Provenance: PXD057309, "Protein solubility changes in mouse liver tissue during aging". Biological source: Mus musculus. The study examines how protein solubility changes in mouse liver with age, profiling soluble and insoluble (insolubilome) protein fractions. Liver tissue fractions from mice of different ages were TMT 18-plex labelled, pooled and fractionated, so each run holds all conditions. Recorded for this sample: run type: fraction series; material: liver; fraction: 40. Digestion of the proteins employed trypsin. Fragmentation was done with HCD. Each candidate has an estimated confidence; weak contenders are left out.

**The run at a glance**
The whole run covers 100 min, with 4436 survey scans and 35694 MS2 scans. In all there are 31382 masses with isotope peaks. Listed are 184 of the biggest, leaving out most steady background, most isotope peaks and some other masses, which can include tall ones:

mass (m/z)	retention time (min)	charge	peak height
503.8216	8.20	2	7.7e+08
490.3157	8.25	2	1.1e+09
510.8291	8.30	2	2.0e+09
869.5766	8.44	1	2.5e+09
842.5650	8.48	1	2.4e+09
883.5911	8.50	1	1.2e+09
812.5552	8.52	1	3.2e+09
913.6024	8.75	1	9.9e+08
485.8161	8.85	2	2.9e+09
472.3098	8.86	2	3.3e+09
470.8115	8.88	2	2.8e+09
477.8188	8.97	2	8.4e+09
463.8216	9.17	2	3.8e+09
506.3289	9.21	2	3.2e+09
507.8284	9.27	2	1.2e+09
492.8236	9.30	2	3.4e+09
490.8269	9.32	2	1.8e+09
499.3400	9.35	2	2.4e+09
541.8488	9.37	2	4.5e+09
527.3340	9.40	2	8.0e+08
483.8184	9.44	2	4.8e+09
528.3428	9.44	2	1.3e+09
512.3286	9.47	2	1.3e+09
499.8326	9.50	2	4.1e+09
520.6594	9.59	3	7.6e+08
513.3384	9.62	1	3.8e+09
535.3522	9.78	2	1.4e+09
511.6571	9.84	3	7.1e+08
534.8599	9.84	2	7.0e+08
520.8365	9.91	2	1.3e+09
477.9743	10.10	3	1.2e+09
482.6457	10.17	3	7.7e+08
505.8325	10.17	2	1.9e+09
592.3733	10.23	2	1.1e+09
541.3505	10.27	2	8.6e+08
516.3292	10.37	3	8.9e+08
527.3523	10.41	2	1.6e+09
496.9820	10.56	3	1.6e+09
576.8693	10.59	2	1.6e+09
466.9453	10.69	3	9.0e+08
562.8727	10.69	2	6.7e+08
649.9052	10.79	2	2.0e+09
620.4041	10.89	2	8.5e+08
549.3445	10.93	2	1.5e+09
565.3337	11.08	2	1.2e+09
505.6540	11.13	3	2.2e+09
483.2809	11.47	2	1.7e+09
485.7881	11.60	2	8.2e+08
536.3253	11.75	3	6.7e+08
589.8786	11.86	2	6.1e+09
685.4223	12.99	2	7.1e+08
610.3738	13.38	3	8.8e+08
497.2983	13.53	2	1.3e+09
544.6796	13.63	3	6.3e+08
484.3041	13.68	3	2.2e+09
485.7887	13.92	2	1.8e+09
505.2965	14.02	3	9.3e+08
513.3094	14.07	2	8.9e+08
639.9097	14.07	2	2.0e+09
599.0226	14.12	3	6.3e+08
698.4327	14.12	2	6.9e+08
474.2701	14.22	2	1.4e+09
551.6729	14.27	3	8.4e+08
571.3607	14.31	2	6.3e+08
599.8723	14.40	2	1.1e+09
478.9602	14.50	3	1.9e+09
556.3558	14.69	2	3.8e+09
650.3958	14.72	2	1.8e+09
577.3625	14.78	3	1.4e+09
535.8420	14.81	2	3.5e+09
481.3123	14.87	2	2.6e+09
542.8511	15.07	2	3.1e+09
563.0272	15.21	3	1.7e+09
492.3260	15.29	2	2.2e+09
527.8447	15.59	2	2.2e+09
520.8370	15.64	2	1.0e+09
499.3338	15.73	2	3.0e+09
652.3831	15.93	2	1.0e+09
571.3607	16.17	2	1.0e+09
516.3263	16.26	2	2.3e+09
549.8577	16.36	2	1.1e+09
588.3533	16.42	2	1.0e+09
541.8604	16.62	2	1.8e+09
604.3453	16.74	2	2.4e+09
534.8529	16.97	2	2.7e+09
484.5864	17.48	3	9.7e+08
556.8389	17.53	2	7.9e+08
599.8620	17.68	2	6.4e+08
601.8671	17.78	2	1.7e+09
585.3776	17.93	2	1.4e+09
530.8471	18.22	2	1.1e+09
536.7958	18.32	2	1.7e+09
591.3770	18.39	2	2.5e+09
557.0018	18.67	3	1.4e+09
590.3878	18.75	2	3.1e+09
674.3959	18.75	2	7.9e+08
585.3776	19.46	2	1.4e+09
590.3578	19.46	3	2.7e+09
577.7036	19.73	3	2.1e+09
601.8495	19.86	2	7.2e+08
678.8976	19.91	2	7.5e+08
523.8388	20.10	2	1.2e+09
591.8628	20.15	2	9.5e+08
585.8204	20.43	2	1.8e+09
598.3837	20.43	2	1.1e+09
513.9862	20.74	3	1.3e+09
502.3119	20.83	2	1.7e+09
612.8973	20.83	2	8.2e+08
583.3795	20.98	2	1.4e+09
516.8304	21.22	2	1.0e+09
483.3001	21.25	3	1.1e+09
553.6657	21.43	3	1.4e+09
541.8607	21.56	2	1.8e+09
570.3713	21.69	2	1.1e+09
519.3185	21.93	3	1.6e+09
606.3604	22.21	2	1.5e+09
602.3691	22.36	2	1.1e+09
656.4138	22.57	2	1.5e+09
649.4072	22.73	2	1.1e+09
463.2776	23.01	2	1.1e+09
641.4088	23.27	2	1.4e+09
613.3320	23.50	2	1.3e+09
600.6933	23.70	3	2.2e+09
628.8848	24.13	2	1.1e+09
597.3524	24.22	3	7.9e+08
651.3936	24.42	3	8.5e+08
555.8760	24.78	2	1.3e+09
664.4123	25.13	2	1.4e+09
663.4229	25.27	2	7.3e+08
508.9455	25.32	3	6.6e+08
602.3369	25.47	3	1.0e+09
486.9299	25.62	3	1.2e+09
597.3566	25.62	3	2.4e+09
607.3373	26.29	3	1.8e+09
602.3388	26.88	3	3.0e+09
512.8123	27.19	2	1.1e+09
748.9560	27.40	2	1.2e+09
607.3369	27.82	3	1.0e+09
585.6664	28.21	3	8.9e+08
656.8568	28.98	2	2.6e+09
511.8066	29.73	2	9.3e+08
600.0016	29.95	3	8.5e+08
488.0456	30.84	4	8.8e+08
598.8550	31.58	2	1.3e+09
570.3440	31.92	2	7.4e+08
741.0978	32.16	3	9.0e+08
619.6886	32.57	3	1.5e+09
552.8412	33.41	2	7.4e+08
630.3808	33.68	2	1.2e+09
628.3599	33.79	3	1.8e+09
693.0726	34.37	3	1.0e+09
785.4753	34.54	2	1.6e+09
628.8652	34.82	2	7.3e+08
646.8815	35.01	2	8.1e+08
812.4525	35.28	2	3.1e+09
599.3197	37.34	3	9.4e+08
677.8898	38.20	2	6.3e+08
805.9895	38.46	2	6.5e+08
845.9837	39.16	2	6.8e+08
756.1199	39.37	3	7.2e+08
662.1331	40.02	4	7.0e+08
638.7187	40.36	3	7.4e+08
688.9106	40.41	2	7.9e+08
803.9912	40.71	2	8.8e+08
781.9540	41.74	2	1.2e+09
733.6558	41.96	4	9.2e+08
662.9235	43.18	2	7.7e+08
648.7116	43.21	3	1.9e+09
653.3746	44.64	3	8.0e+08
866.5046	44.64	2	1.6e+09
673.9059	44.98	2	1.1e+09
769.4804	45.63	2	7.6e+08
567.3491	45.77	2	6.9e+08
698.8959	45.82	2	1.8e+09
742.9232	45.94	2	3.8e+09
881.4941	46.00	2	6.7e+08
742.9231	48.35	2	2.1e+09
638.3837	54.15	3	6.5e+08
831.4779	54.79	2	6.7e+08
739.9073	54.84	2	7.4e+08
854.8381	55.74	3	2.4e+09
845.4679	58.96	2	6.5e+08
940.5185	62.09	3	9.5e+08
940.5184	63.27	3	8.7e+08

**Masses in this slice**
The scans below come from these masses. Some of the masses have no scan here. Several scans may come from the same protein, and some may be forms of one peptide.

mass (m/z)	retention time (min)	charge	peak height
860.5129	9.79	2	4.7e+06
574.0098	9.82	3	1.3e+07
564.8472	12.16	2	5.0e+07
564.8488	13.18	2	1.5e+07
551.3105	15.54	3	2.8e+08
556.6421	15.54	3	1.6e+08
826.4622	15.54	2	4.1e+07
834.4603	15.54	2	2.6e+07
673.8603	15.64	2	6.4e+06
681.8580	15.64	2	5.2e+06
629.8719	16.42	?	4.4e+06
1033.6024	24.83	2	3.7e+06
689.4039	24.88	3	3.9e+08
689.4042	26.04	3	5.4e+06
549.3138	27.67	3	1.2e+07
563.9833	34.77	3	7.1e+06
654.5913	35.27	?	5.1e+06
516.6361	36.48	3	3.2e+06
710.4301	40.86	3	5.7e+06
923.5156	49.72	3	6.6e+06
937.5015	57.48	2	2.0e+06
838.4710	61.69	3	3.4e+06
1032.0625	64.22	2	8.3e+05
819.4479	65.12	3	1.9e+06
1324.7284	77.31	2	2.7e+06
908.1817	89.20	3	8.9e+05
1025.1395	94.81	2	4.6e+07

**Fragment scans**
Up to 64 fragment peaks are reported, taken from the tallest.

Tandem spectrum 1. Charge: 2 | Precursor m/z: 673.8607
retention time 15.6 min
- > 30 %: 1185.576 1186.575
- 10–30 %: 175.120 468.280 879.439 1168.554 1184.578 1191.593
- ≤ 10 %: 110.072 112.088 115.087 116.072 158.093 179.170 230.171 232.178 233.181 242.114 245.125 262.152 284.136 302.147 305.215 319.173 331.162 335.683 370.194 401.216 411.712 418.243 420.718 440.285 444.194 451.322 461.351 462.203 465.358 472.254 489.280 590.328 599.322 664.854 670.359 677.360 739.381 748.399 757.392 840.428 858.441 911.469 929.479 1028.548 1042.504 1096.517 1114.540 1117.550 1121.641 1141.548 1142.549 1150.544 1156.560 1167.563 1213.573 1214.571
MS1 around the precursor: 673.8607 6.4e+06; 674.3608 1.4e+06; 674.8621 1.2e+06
Top candidate: (+304.21)-YMASTAVGSR
Probability: 0.99
Source protein: Supervillin (Svil, Q8K4L3)
Identified fragments:
y1	175.12
y2	262.15
y3	319.17
y4	418.24
y5	489.28
y6	590.33
y7	677.36
y8	748.40
y9	879.44
b1	468.28
b2	599.32
b3	670.36
b4	757.39
b5	858.44
b6	929.48
b7	1028.55
y1-NH3	158.09
y2-NH3	245.13
y3-NH3	302.15
y4-NH3	401.22
y5-NH3	472.25
b4-H2O	739.38
b5-H2O	840.43
b6-H2O	911.47
a1	440.29
p-H2O 2+	664.85
internal ASTA	331.16
imm(R-NH3)	112.09
intact tag	305.22

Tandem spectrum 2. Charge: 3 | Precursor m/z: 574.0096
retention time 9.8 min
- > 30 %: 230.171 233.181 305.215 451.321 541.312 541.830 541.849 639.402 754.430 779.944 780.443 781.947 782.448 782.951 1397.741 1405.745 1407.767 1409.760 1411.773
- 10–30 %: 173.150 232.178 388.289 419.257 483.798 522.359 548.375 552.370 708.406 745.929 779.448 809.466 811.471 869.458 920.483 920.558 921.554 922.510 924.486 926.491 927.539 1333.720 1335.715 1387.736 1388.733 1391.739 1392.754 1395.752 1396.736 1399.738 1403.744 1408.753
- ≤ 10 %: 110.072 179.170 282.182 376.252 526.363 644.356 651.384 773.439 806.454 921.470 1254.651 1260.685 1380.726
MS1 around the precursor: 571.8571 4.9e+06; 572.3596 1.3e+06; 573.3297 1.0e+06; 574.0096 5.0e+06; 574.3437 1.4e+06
Top candidate: (+304.21)-NK(+304.21)DDSTK(+304.21)
Probability: 0.99
Source protein: Prefoldin subunit 3 (Vbp1, P61759)
Identified fragments:
y1	451.32
y2	552.37
y3	639.40
y4	754.43
y5	869.46
y6 2+	651.38
b1	419.26
b3 2+	483.80
b4 2+	541.31
intact tag	305.22

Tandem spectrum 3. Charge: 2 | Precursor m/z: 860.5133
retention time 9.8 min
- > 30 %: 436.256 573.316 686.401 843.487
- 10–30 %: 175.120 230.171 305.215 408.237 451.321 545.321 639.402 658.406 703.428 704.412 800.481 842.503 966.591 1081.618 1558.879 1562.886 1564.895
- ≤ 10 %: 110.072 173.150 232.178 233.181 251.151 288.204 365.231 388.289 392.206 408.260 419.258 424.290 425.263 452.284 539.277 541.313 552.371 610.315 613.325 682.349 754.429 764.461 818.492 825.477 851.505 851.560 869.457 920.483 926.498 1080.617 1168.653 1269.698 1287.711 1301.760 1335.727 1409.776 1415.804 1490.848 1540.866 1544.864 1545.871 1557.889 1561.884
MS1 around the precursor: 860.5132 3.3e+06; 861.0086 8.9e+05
Same neutral mass as scan 2, at another charge and at about the same time. The peaks in common include that scan's b1, b4 2+, y1, y2, y3, y4 and y5.
Top candidate: (+304.21)-NK(+304.21)DDSTK(+304.21)
Probability: 0.90
Source protein: Prefoldin subunit 3 (Vbp1, P61759)
Identified fragments:
y1	451.32
y2	552.37
y3	639.40
y4	754.43
y5	869.46
y6	1301.76
b1	419.26
b2	851.56
b3	966.59
b4	1081.62
b4 2+	541.31
b5	1168.65
b6	1269.70
p-H2O 2+	851.51
intact tag	305.22

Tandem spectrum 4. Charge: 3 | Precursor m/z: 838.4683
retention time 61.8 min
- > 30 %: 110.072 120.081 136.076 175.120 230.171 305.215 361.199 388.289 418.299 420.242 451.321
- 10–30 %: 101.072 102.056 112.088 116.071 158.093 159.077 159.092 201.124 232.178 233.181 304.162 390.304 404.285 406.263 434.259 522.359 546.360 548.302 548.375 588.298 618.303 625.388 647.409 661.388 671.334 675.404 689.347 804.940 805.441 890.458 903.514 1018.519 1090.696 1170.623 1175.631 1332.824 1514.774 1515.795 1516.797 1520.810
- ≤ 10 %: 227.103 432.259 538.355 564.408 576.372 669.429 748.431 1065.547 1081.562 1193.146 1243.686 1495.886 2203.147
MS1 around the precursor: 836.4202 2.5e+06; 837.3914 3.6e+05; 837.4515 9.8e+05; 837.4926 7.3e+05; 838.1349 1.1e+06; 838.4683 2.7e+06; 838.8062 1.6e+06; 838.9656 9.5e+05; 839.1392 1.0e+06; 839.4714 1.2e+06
Top candidate: (+304.21)-DQLNDQYLELLEK(+304.21)QR
Probability: 0.99
Source protein: Coiled-coil domain-containing protein 93 (Ccdc93, Q7TQK5)
Identified fragments:
y1	175.12
y6	1090.70
y8	1332.82
y9	1495.89
b1	420.24
b2	548.30
b3	661.39
b5	890.46
b6	1018.52
y1-NH3	158.09
imm(Q)	101.07
imm(E)	102.06
imm(R-NH3)	112.09
imm(Y)	136.08
intact tag	305.22

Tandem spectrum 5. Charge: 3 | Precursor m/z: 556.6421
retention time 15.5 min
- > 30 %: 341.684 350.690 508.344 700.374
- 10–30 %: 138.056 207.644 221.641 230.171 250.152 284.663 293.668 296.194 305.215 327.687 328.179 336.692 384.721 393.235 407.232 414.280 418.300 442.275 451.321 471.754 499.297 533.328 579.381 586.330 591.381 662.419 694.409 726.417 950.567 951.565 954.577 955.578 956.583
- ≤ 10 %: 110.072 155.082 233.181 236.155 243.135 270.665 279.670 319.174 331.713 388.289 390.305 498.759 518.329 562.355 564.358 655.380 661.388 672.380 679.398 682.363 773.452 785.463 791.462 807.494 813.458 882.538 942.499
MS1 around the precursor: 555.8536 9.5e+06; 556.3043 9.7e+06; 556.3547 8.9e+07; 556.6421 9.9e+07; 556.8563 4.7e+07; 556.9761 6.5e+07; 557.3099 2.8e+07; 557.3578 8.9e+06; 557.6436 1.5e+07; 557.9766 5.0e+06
Top candidate: (+304.21)-HGSNLEAM(+15.99)GK(+304.21)
Probability: 0.99
Source protein: Acetyl-CoA acetyltransferase, cytosolic (Acat2, Q8CAY6)
Identified fragments:
y1	451.32
y2	508.34
y3	655.38
y4	726.42
b1	442.28
b1 2+	221.64
b2	499.30
b2 2+	250.15
b3	586.33
b3 2+	293.67
b4	700.37
b4 2+	350.69
b5	813.46
b5 2+	407.23
b6	942.50
b6 2+	471.75
y3-CH4SO	591.38
y4-CH4SO	662.42
y5-CH4SO	791.46
b3-H2O 2+	284.66
b4-H2O	682.36
b4-H2O 2+	341.68
b7-NH3 2+	498.76
a1	414.28
a4	672.38
a5	785.46
internal LE	243.14
imm(H)	110.07
intact tag	305.22

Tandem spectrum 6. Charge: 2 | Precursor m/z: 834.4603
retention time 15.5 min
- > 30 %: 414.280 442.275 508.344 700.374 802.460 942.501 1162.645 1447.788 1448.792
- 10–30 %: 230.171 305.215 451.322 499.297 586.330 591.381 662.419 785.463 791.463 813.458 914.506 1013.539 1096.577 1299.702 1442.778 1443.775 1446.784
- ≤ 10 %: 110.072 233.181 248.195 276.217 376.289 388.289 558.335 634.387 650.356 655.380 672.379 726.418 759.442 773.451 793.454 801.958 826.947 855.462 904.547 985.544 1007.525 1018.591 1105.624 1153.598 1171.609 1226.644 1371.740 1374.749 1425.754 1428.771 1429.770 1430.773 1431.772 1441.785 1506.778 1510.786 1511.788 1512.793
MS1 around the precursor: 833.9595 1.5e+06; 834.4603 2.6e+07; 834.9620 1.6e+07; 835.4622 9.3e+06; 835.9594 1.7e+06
The same neutral mass as scan 5, at another charge and at about the same time. Shared peaks include scan 5's b3, b4, b5, b6, y1, y2, y3 and y4.
Top candidate: (+304.21)-HGSNLEAM(+15.99)GK(+304.21)
Probability: 0.99
Source protein: Acetyl-CoA acetyltransferase, cytosolic (Acat2, Q8CAY6)
Identified fragments:
y1	451.32
y2	508.34
y3	655.38
y4	726.42
y5	855.46
y9	1226.64
b1	442.28
b2	499.30
b3	586.33
b4	700.37
b5	813.46
b6	942.50
b7	1013.54
y3-CH4SO	591.38
y4-CH4SO	662.42
y5-CH4SO	791.46
y6-CH4SO	904.55
y7-CH4SO	1018.59
y8-CH4SO	1105.62
y9-CH4SO	1162.65
b8-CH4SO	1096.58
b9-CH4SO	1153.60
a1	414.28
a3	558.34
a4	672.38
a5	785.46
a6	914.51
a7	985.54
p-CH4SO 2+	802.46
imm(H)	110.07
intact tag	305.22

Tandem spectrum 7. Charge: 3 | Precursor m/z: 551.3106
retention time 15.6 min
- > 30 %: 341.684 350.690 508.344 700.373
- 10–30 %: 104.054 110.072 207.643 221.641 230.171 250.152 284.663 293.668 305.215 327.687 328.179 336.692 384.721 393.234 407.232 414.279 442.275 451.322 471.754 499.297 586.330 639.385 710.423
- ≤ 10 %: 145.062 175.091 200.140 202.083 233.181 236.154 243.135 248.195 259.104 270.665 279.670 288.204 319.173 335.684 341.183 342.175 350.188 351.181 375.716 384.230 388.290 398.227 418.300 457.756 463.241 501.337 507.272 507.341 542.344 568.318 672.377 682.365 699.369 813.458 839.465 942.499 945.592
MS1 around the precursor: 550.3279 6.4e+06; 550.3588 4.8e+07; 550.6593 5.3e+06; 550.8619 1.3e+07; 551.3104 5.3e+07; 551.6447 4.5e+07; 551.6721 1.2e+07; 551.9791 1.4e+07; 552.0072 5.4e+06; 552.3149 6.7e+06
Relative to scan 5, this peptide measures about 15.99 Da lighter. Recurring here: that scan's b4, b4 2+, b5, b5 2+, b6, b6 2+, y1 and y2. Shifted by that mass: that scan's y3 to 639.39, y4 to 710.42.
Top candidate: (+304.21)-HGSNLEAMGK(+304.21)
Probability: 0.99
Source protein: Acetyl-CoA acetyltransferase, cytosolic (Acat2, Q8CAY6)
Identified fragments:
y1	451.32
y2	508.34
y3	639.39
y4	710.42
y5	839.47
b1	442.28
b1 2+	221.64
b2	499.30
b2 2+	250.15
b3	586.33
b3 2+	293.67
b4	700.37
b4 2+	350.69
b5	813.46
b5 2+	407.23
b6	942.50
b6 2+	471.75
b7 2+	507.27
b3-H2O	568.32
b3-H2O 2+	284.66
b4-H2O	682.37
b4-H2O 2+	341.68
b4-NH3 2+	342.18
b5-H2O 2+	398.23
b6-NH3 2+	463.24
a1	414.28
a4	672.38
internal GS	145.06
internal SN	202.08
internal LE	243.14
internal GSN	259.10
imm(M)	104.05
imm(H)	110.07
intact tag	305.22

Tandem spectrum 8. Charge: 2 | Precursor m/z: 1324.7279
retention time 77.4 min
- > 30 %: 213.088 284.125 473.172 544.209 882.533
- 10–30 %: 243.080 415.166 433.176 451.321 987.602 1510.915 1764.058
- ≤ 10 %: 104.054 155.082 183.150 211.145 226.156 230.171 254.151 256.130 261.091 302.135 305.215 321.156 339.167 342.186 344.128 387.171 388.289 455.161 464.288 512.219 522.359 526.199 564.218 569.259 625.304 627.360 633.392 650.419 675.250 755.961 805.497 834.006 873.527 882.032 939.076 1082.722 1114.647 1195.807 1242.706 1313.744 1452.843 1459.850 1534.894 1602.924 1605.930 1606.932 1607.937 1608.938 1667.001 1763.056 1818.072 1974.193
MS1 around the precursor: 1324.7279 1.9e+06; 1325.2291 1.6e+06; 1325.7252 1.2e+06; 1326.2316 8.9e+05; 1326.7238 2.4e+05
Top candidate: (+42.01)-SMPDAMPLPGVGEELK(+304.21)QAK(+304.21)
Probability: 0.99
Source protein: S-adenosylhomocysteine hydrolase-like protein 1 (Ahcyl1, Q80SW1)
Identified fragments:
y1	451.32
y2	522.36
y3	650.42
y4	1082.72
y5	1195.81
y8	1510.92
y9 2+	805.50
y10	1667.00
y10 2+	834.01
y11	1764.06
y11 2+	882.53
y12 2+	939.08
y13	1974.19
y13 2+	987.60
b2	261.09
b4	473.17
b5	544.21
b6	675.25
y3-NH3	633.39
y11-H2O 2+	873.53
b2-H2O	243.08
b4-H2O	455.16
b5-H2O	526.20
internal PG	155.08
internal PL-CO	183.15
internal PL	211.15
internal PD	213.09
internal PGV	254.15
internal PDA	284.13
internal MPL	342.19
internal MPD	344.13
internal MPDA	415.17
internal PLPGV	464.29
internal PDAMP	512.22
internal PGVGEE	569.26
internal PDAMPL	625.30
imm(M)	104.05
intact tag	305.22

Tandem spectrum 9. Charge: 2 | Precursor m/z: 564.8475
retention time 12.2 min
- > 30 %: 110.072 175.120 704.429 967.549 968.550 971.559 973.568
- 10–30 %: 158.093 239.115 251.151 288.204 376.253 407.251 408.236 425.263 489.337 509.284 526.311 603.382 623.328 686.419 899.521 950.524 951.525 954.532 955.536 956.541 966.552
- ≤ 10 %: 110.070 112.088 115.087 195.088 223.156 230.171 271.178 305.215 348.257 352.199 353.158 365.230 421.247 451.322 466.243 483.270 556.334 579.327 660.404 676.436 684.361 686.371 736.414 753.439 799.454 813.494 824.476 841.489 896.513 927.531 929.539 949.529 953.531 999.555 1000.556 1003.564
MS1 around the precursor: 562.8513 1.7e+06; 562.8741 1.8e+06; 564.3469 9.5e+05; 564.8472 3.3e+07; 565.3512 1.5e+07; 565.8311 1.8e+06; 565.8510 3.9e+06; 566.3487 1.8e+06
Top candidate: (+304.21)-ALNTHLR
Probability: 0.99
Source protein: Probable D-lactate dehydrogenase, mitochondrial (Ldhd, Q7TNG8)
Identified fragments:
y1	175.12
y2	288.20
y3	425.26
y4	526.31
y6	753.44
b1	376.25
b2	489.34
b3	603.38
b4	704.43
b5	841.49
b5 2+	421.25
y1-NH3	158.09
y2-NH3	271.18
y3-H2O	407.25
y3-NH3	408.24
y4-NH3	509.28
y5-NH3	623.33
y6-NH3	736.41
b4-H2O	686.42
a1	348.26
a4	676.44
a5	813.49
p-NH3 2+	556.33
internal HL-CO	223.16
internal TH	239.12
internal HL	251.15
internal THL	352.20
internal NTH	353.16
internal LNTH	466.24
imm(H)	110.07
imm(R-NH3)	112.09
intact tag	305.22

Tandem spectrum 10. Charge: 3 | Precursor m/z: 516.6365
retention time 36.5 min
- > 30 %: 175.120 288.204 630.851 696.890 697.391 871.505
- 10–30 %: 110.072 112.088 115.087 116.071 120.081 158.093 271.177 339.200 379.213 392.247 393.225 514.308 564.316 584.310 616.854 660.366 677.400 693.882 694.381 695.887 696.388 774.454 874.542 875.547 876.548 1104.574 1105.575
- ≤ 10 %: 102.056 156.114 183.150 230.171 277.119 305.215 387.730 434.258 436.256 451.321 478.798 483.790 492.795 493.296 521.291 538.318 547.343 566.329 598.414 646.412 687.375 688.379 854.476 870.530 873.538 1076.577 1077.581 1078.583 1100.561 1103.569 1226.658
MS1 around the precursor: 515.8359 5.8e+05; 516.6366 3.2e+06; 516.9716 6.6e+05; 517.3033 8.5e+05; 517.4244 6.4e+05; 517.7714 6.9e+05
Top candidate: (+304.21)-SERPPIFEIR
Probability: 0.99
Source protein: Prolow-density lipoprotein receptor-related protein 1 (Lrp1, Q91ZX7)
Identified fragments:
y1	175.12
y2	288.20
y4	564.32
y8 2+	514.31
b1	392.25
b2	521.29
b3 2+	339.20
b4 2+	387.73
b5	871.51
b5 2+	436.26
b6 2+	492.80
b7 2+	566.33
b8 2+	630.85
y1-NH3	158.09
y2-NH3	271.18
b3-NH3	660.37
b4-NH3 2+	379.21
b5-NH3	854.48
b6-H2O 2+	483.79
a2	493.30
p 2+	774.45
internal FE	277.12
internal PPIFE	584.31
internal PPIFEI	697.39
imm(E)	102.06
imm(R-NH3)	112.09
imm(F)	120.08
intact tag	305.22

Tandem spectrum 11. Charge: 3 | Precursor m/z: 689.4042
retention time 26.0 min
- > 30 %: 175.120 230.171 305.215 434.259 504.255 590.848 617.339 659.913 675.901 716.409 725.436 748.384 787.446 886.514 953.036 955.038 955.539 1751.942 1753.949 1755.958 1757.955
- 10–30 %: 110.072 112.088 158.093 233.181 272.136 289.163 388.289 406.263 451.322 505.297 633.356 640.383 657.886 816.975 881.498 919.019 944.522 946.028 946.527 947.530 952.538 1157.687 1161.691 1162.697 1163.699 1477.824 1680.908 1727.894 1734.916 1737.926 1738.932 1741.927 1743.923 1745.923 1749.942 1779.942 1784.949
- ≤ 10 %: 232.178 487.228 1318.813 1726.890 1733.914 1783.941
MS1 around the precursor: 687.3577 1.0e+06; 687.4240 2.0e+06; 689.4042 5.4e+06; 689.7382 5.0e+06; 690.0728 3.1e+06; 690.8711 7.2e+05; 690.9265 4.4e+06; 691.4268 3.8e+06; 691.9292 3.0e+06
Top candidate: (+304.21)-EAQDK(+304.21)VAVLSQNR
Probability: 0.99
Source protein: Acetyl-CoA acetyltransferase, cytosolic (Acat2, Q8CAY6)
Identified fragments:
y1	175.12
y2	289.16
y4	504.26
y5	617.34
y6	716.41
y7	787.45
y8	886.51
y9	1318.81
y9 2+	659.91
y12 2+	816.98
b1	434.26
b2	505.30
b3	633.36
b4	748.38
b5 2+	590.85
b6 2+	640.38
b7 2+	675.90
b8 2+	725.44
y1-NH3	158.09
y2-NH3	272.14
y4-NH3	487.23
a1	406.26
imm(R-NH3)	112.09
intact tag	305.22

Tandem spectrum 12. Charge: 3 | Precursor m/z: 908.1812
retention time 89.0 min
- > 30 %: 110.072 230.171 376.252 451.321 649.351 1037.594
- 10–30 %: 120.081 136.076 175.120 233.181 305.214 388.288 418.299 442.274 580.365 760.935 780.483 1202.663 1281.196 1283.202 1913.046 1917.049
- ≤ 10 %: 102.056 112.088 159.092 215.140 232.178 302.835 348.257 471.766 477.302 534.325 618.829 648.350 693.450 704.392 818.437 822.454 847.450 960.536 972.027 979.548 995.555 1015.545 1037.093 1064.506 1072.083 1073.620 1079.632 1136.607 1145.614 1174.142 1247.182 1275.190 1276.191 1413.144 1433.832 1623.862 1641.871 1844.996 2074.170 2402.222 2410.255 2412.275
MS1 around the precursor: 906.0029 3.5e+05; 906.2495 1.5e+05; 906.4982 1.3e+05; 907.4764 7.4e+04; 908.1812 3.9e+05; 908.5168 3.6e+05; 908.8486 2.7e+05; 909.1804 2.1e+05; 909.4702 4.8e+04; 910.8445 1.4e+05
Top candidate: (+304.21)-ATGDPTLLELGRDAVESIEK(+304.21)
Probability: 0.99
Source protein: ER degradation-enhancing alpha-mannosidase-like protein 2 (Edem2, Q8BJT9)
Identified fragments:
y1	451.32
y2	580.37
y3	693.45
y4	780.48
y7	1079.63
y10 2+	704.39
y11 2+	760.94
y16	2074.17
y16 2+	1037.59
y19 2+	1174.14
b1	376.25
b2	477.30
b3	534.33
b4	649.35
b6	847.45
b7	960.54
b8	1073.62
b9	1202.66
b13 2+	822.45
b16 2+	972.03
b17 2+	1015.55
b18 2+	1072.08
b19 2+	1136.61
a1	348.26
internal TL	215.14
imm(E)	102.06
imm(R-NH3)	112.09
intact tag	305.21

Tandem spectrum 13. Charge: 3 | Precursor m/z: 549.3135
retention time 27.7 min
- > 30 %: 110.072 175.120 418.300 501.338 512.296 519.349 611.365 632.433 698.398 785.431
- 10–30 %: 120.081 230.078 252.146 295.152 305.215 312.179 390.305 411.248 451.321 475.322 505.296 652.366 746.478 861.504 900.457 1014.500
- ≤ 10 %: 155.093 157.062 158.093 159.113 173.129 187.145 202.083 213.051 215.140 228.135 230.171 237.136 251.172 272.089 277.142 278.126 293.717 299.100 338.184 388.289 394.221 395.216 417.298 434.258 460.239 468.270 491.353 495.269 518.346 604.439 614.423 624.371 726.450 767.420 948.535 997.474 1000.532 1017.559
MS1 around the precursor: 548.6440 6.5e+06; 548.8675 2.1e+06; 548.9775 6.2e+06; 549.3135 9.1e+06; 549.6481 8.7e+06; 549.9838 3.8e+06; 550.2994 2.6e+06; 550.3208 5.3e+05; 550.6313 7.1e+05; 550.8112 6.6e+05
Top candidate: (+304.21)-LTLNDSSVTVHR
Probability: 0.99
Source protein: Translation factor Guf1, mitochondrial (Guf1, Q8C3X4)
Identified fragments:
y1	175.12
y2	312.18
y3	411.25
y4	512.30
y5	611.37
y6	698.40
y7	785.43
y8	900.46
y9	1014.50
b1	418.30
b2	519.35
b3	632.43
b4	746.48
b5	861.50
b6	948.54
y1-NH3	158.09
y2-NH3	295.15
y3-NH3	394.22
y4-NH3	495.27
y7-H2O	767.42
y9-NH3	997.47
b2-H2O	501.34
b3-H2O	614.42
b7-H2O	1017.56
a1	390.31
a2	491.35
a3	604.44
internal TL-CO	187.15
internal ND-CO	202.08
internal TL	215.14
internal LN	228.14
internal ND	230.08
internal VH	237.14
internal TVH	338.18
imm(H)	110.07
intact tag	305.22

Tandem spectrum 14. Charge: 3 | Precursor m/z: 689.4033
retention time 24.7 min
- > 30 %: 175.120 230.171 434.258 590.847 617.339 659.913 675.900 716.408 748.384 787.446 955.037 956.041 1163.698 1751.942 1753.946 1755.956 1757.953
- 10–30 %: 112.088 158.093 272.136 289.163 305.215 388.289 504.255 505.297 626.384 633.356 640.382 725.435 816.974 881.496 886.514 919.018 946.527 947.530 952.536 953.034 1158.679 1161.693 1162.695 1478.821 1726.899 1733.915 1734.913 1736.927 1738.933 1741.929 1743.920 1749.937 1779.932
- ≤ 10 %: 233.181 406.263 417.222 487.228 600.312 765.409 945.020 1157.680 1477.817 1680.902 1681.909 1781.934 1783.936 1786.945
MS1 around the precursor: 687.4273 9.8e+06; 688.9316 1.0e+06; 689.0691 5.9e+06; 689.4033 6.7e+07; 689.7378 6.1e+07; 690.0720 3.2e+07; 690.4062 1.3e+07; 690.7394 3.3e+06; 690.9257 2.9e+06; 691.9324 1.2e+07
Same precursor as scan 11. Shared peaks include that scan's y2, y4, y5, y6, y7, y8, y9 2+ and y12 2+.
Top candidate: (+304.21)-EAQDK(+304.21)VAVLSQNR
Probability: 0.99
Source protein: Acetyl-CoA acetyltransferase, cytosolic (Acat2, Q8CAY6)
Identified fragments:
y1	175.12
y2	289.16
y3	417.22
y4	504.26
y5	617.34
y6	716.41
y7	787.45
y8	886.51
y9 2+	659.91
y12 2+	816.97
b1	434.26
b2	505.30
b3	633.36
b4	748.38
b5 2+	590.85
b6 2+	640.38
b7 2+	675.90
b8 2+	725.44
y1-NH3	158.09
y2-NH3	272.14
y4-NH3	487.23
y5-NH3	600.31
a1	406.26
imm(R-NH3)	112.09
intact tag	305.22

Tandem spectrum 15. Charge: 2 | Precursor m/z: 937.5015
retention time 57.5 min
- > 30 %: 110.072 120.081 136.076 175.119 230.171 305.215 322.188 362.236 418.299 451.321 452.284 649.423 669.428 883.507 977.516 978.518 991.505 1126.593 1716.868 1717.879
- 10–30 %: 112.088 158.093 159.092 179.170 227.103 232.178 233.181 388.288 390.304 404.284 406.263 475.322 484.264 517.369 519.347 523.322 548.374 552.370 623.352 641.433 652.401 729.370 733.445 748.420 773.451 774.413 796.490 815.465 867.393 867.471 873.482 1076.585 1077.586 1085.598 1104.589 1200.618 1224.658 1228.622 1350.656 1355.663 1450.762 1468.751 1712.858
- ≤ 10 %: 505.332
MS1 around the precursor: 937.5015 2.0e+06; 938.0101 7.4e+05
Top candidate: (+304.21)-TINDQDLFLYTAR
Probability: 0.90
Source protein: Mitogen-activated protein kinase kinase kinase 4 (Map3k4, O08648)
Identified fragments:
y1	175.12
y5	623.35
y7	883.51
y9	1126.59
y11	1355.66
y12	1468.75
b1	406.26
b2	519.35
b4	748.42
b6	991.51
b7	1104.59
y1-NH3	158.09
imm(R-NH3)	112.09
imm(F)	120.08
imm(Y)	136.08
intact tag	305.22

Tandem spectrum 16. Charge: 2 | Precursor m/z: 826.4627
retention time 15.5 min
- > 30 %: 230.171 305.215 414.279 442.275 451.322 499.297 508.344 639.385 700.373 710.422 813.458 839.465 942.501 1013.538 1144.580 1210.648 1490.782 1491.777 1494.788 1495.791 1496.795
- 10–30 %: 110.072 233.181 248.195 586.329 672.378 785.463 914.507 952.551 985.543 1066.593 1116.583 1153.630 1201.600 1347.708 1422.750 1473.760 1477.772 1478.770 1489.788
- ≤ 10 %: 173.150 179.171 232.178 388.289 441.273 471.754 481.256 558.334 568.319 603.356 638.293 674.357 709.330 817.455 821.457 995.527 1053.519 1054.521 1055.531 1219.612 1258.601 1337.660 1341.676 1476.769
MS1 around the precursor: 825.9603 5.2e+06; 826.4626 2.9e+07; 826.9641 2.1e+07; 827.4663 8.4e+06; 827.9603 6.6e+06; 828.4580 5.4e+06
Same neutral mass as scan 7, at another charge and at about the same time. The peaks in common include scan 7's b5, b6, b6 2+, y1, y2, y3, y4 and y5.
Top candidate: (+304.21)-HGSNLEAMGK(+304.21)
Probability: 0.99
Source protein: Acetyl-CoA acetyltransferase, cytosolic (Acat2, Q8CAY6)
Identified fragments:
y1	451.32
y2	508.34
y3	639.39
y4	710.42
y5	839.47
y6	952.55
y7	1066.59
y8	1153.63
y9	1210.65
b1	442.28
b2	499.30
b3	586.33
b4	700.37
b5	813.46
b6	942.50
b6 2+	471.75
b7	1013.54
b8	1144.58
b9	1201.60
y5-H2O	821.46
b3-H2O	568.32
b7-H2O	995.53
a1	414.28
a3	558.33
a4	672.38
a5	785.46
a6	914.51
a7	985.54
a8	1116.58
p-H2O 2+	817.46
imm(H)	110.07
intact tag	305.22

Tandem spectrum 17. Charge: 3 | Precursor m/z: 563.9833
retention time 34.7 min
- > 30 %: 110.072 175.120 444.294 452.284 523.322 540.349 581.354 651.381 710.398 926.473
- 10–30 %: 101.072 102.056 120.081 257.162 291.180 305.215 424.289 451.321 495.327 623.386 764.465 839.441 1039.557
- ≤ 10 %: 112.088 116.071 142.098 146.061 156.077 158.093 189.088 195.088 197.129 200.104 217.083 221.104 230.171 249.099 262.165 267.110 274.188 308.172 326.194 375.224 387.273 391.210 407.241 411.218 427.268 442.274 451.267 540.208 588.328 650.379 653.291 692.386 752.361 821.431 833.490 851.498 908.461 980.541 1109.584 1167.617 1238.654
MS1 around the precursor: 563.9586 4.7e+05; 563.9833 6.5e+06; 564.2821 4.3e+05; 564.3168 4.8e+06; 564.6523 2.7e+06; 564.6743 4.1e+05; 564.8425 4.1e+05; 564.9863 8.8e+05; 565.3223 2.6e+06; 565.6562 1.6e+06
Top candidate: (+304.21)-FAQLSEEHGIVR
Probability: 0.99
Source protein: Major urinary protein 20 (Mup20, Q5FW60)
Identified fragments:
y1	175.12
y2	274.19
y3	387.27
y4	444.29
y5	581.35
y5 2+	291.18
y6	710.40
y7	839.44
y8	926.47
y9	1039.56
y10	1167.62
y11	1238.65
b1	452.28
b2	523.32
b3	651.38
b4	764.47
b5	851.50
b6	980.54
b7	1109.58
y1-NH3	158.09
y2-NH3	257.16
y4-NH3	427.27
y6-H2O	692.39
y7-H2O	821.43
y7-H2O 2+	411.22
y8-H2O	908.46
b5-H2O	833.49
a1	424.29
a2	495.33
a3	623.39
internal SE-CO	189.09
internal HG	195.09
internal AQ	200.10
internal SE	217.08
internal EH-H2O	249.10
internal EH	267.11
internal HGI	308.17
internal HGIV	407.24
imm(Q)	101.07
imm(E)	102.06
imm(H)	110.07
imm(R-NH3)	112.09
imm(F)	120.08
intact tag	305.22

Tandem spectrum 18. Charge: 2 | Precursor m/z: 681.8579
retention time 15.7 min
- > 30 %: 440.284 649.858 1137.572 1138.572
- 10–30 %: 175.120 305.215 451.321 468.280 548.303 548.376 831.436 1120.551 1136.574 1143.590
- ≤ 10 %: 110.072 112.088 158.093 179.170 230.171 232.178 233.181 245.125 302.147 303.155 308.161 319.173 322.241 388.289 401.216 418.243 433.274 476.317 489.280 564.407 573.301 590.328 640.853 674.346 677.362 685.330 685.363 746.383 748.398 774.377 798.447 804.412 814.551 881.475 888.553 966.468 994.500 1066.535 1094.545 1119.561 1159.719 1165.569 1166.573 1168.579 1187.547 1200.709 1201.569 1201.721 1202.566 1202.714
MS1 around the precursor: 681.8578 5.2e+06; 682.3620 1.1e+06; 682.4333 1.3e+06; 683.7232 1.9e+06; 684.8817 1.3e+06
Against scan 1, the neutral mass is about 15.99 Da heavier. Recurring here: that scan's b1, y1, y3, y4, y5, y6, y7 and y8.
Top candidate: (+304.21)-YM(+15.99)ASTAVGSR
Probability: 0.99
Source protein: Supervillin (Svil, Q8K4L3)
Identified fragments:
y1	175.12
y3	319.17
y4	418.24
y5	489.28
y6	590.33
y7	677.36
y8	748.40
b1	468.28
y1-NH3	158.09
y2-NH3	245.13
y3-NH3	302.15
y4-NH3	401.22
y6-NH3	573.30
y9-CH4SO	831.44
b6-CH4SO	881.48
a1	440.28
p-CH4SO 2+	649.86
imm(R-NH3)	112.09
intact tag	305.22

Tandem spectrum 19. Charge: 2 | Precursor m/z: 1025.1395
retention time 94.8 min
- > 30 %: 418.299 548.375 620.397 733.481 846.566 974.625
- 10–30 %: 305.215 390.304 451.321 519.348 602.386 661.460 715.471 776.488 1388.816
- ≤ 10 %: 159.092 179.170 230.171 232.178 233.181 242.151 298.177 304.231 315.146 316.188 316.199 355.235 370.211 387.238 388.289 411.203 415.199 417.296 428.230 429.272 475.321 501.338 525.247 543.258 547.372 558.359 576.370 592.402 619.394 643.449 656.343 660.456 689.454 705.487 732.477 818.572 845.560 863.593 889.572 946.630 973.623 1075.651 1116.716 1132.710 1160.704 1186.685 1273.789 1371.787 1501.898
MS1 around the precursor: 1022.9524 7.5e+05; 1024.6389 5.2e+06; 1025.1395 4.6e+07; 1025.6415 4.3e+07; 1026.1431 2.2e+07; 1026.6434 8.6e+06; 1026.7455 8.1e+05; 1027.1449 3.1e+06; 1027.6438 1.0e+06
Top candidate: (+304.21)-ITTLLQWLDLPK(+304.21)
Probability: 0.99
Source protein: Ectonucleotide pyrophosphatase/phosphodiesterase family member 3 (Enpp3, Q6DYE8)
Identified fragments:
y1	451.32
y2	548.38
y3	661.46
y4	776.49
y5	889.57
y6	1075.65
b1	418.30
b2	519.35
b3	620.40
b4	733.48
b5	846.57
b6	974.63
b7	1160.70
b8	1273.79
b9	1388.82
b10	1501.90
y3-H2O	643.45
y7-NH3	1186.69
b2-H2O	501.34
b3-H2O	602.39
b4-H2O	715.47
b9-NH3	1371.79
a1	390.30
a3	592.40
a4	705.49
a5	818.57
a6	946.63
a7	1132.71
internal LQ	242.15
internal TTL-H2O	298.18
internal QW	315.15
internal TTL	316.19
internal LLQ	355.24
internal WLD	415.20
internal LQW	428.23
internal TTLL	429.27
internal QWLD	543.26
imm(W)	159.09
intact tag	305.22

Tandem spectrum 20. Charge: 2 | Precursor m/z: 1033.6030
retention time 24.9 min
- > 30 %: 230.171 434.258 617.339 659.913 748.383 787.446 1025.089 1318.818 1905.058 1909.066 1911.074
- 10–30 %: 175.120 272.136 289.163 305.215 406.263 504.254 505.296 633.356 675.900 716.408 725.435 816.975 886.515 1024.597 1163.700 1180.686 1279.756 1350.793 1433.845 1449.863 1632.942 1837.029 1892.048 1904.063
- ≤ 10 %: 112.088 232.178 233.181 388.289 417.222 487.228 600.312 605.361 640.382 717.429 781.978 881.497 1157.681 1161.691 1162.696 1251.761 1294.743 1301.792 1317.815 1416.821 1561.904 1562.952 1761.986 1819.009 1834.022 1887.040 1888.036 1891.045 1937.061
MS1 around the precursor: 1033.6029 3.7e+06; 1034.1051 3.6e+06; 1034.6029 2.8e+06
Same neutral mass as scan 11, in a different charge state. Shared peaks include that scan's y4, y5, y6, y7, y8, y9, y9 2+ and y12 2+.
Top candidate: (+304.21)-EAQDK(+304.21)VAVLSQNR
Probability: 0.99
Source protein: Acetyl-CoA acetyltransferase, cytosolic (Acat2, Q8CAY6)
Identified fragments:
y1	175.12
y2	289.16
y3	417.22
y4	504.25
y5	617.34
y6	716.41
y7	787.45
y8	886.52
y9	1318.82
y9 2+	659.91
y10	1433.85
y10 2+	717.43
y11	1561.90
y12	1632.94
y12 2+	816.98
b1	434.26
b2	505.30
b3	633.36
b4	748.38
b5	1180.69
b6	1279.76
b6 2+	640.38
b7	1350.79
b7 2+	675.90
b8	1449.86
b8 2+	725.44
b9	1562.95
b9 2+	781.98
y2-NH3	272.14
y4-NH3	487.23
y5-NH3	600.31
y9-NH3	1301.79
y10-NH3	1416.82
a1	406.26
a3	605.36
a6	1251.76
p-H2O 2+	1024.60
p-NH3 2+	1025.09
imm(R-NH3)	112.09
intact tag	305.22

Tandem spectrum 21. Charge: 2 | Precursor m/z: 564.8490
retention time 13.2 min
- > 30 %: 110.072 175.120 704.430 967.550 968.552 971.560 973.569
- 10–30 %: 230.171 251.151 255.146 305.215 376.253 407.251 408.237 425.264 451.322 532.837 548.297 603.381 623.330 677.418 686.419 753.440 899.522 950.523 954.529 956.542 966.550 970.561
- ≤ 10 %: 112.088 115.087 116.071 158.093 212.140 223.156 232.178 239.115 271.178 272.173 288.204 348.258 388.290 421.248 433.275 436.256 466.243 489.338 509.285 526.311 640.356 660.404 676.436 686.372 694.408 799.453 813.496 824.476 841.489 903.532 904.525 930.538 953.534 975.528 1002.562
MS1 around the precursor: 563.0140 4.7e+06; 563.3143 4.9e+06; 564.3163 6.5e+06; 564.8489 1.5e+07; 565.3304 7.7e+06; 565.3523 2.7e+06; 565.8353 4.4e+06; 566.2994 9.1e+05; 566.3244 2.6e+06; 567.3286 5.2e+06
The same precursor as scan 9. The peaks in common include scan 9's b4, b5, b5 2+, y1, y2, y3, y4 and y6.
Top candidate: (+304.21)-ALNTHLR
Probability: 0.99
Source protein: Probable D-lactate dehydrogenase, mitochondrial (Ldhd, Q7TNG8)
Identified fragments:
y1	175.12
y2	288.20
y3	425.26
y4	526.31
y5	640.36
y6	753.44
b1	376.25
b2	489.34
b3	603.38
b4	704.43
b5	841.49
b5 2+	421.25
y1-NH3	158.09
y2-NH3	271.18
y3-H2O	407.25
y3-NH3	408.24
y4-NH3	509.29
y4-NH3 2+	255.15
y5-NH3	623.33
b4-H2O	686.42
a1	348.26
a4	676.44
a5	813.50
internal LNTH	466.24
imm(H)	110.07
imm(R-NH3)	112.09
intact tag	305.22

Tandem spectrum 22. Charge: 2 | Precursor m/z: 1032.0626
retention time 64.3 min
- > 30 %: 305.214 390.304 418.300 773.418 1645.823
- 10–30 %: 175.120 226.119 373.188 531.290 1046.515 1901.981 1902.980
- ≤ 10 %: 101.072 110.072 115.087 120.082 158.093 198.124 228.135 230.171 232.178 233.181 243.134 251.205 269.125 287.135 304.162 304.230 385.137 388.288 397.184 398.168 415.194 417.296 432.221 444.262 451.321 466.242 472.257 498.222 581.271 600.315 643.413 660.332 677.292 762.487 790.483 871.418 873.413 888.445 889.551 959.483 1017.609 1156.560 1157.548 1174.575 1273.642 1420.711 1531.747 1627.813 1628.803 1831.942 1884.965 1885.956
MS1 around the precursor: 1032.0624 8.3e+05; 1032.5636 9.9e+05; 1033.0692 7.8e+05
Top candidate: (+304.21)-LPQFVQSADLEVQER
Probability: 0.99
Source protein: AP-3 complex subunit delta-1 (Ap3d1, O54774)
Identified fragments:
y1	175.12
y2	304.16
y3	432.22
y4	531.29
y5	660.33
y6	773.42
y7	888.45
y8	959.48
y9	1046.52
y10	1174.58
y11	1273.64
y12	1420.71
y14	1645.82
b1	418.30
b3	643.41
b4	790.48
b5	889.55
b6	1017.61
y1-NH3	158.09
y2-NH3	287.14
y3-NH3	415.19
y7-NH3	871.42
y10-H2O	1156.56
y10-NH3	1157.55
y13-NH3	1531.75
y14-H2O	1627.81
y14-NH3	1628.80
a1	390.30
a4	762.49
internal PQ-CO	198.12
internal PQ	226.12
internal VQ	228.14
internal LE	243.13
internal PQF	373.19
internal PQFV	472.26
internal PQFVQ	600.32
imm(Q)	101.07
imm(F)	120.08
intact tag	305.21

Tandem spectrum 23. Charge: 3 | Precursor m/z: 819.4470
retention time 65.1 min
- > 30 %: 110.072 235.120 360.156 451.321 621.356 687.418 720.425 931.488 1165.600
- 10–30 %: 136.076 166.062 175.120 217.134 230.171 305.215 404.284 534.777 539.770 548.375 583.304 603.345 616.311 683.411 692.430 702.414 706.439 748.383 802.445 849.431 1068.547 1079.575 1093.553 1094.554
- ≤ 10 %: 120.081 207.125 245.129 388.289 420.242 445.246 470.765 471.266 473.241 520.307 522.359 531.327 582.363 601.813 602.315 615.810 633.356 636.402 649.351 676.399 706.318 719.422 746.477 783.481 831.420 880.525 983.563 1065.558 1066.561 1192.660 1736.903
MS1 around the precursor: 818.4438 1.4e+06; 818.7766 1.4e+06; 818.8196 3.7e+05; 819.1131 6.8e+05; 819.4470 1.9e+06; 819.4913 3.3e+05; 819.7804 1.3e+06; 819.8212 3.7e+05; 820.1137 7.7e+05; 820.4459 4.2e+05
Top candidate: (+304.21)-TNTVPFDLVPHEDGVAVSVR
Probability: 0.99
Source protein: Mitochondrial ubiquitin ligase activator of NFKB 1 (Mul1, Q8VCM5)
Identified fragments:
y1	175.12
y5	531.33
y7	687.42
y8	802.45
y9	931.49
y10	1068.55
y10 2+	534.78
y11	1165.60
y11 2+	583.30
y16	1736.90
b2	520.31
b3	621.36
b4	720.43
b7	1079.58
b8	1192.66
b3-H2O	603.35
b4-H2O	702.41
a4	692.43
internal PH-CO	207.13
internal PF-CO	217.13
internal PH	235.12
internal PF	245.13
internal PFD	360.16
internal TVPF	445.25
internal PFDL	473.24
imm(H)	110.07
imm(F)	120.08
intact tag	305.22

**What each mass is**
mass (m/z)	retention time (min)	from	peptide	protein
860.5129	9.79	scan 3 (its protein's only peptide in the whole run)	(+304.21)-NK(+304.21)DDSTK(+304.21)	Vbp1 (rests on one peptide)
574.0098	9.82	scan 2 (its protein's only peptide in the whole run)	(+304.21)-NK(+304.21)DDSTK(+304.21)	Vbp1 (rests on one peptide)
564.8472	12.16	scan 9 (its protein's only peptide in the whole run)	(+304.21)-ALNTHLR	Ldhd (rests on one peptide)
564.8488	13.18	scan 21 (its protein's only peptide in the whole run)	(+304.21)-ALNTHLR	Ldhd (rests on one peptide)
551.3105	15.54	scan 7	(+304.21)-HGSNLEAMGK(+304.21)	Acat2
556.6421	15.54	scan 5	(+304.21)-HGSNLEAM(+15.99)GK(+304.21)	Acat2
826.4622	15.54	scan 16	(+304.21)-HGSNLEAMGK(+304.21)	Acat2
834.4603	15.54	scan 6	(+304.21)-HGSNLEAM(+15.99)GK(+304.21)	Acat2
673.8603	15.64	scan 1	(+304.21)-YMASTAVGSR	Svil
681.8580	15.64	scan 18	(+304.21)-YM(+15.99)ASTAVGSR	Svil
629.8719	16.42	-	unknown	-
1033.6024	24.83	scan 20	(+304.21)-EAQDK(+304.21)VAVLSQNR	Acat2
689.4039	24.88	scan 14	(+304.21)-EAQDK(+304.21)VAVLSQNR	Acat2
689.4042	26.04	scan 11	(+304.21)-EAQDK(+304.21)VAVLSQNR	Acat2
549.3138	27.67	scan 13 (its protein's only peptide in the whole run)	(+304.21)-LTLNDSSVTVHR	Guf1 (rests on one peptide)
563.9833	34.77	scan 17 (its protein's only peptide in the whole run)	(+304.21)-FAQLSEEHGIVR	Mup20 (rests on one peptide)
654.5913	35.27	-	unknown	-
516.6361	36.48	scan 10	(+304.21)-SERPPIFEIR	Lrp1
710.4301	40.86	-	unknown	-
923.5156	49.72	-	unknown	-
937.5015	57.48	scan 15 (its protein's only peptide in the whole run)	(+304.21)-TINDQDLFLYTAR	Map3k4 (rests on one peptide)
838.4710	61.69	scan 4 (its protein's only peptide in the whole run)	(+304.21)-DQLNDQYLELLEK(+304.21)QR	Ccdc93 (rests on one peptide)
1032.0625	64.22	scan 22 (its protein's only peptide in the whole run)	(+304.21)-LPQFVQSADLEVQER	Ap3d1 (rests on one peptide)
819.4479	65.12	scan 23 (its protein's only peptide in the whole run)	(+304.21)-TNTVPFDLVPHEDGVAVSVR	Mul1 (rests on one peptide)
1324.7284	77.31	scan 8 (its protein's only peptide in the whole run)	(+42.01)-SMPDAMPLPGVGEELK(+304.21)QAK(+304.21)	Ahcyl1 (rests on one peptide)
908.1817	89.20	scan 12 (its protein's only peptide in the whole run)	(+304.21)-ATGDPTLLELGRDAVESIEK(+304.21)	Edem2 (rests on one peptide)
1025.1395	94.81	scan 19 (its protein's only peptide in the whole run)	(+304.21)-ITTLLQWLDLPK(+304.21)	Enpp3 (rests on one peptide)

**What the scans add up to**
- Scans 5, 6, 7, 11, 14, 16 and 20: 2 peptides of Acetyl-CoA acetyltransferase, cytosolic (Acat2, Q8CAY6). These scans cover residues 176-188 and 224-233 of its 397 residues.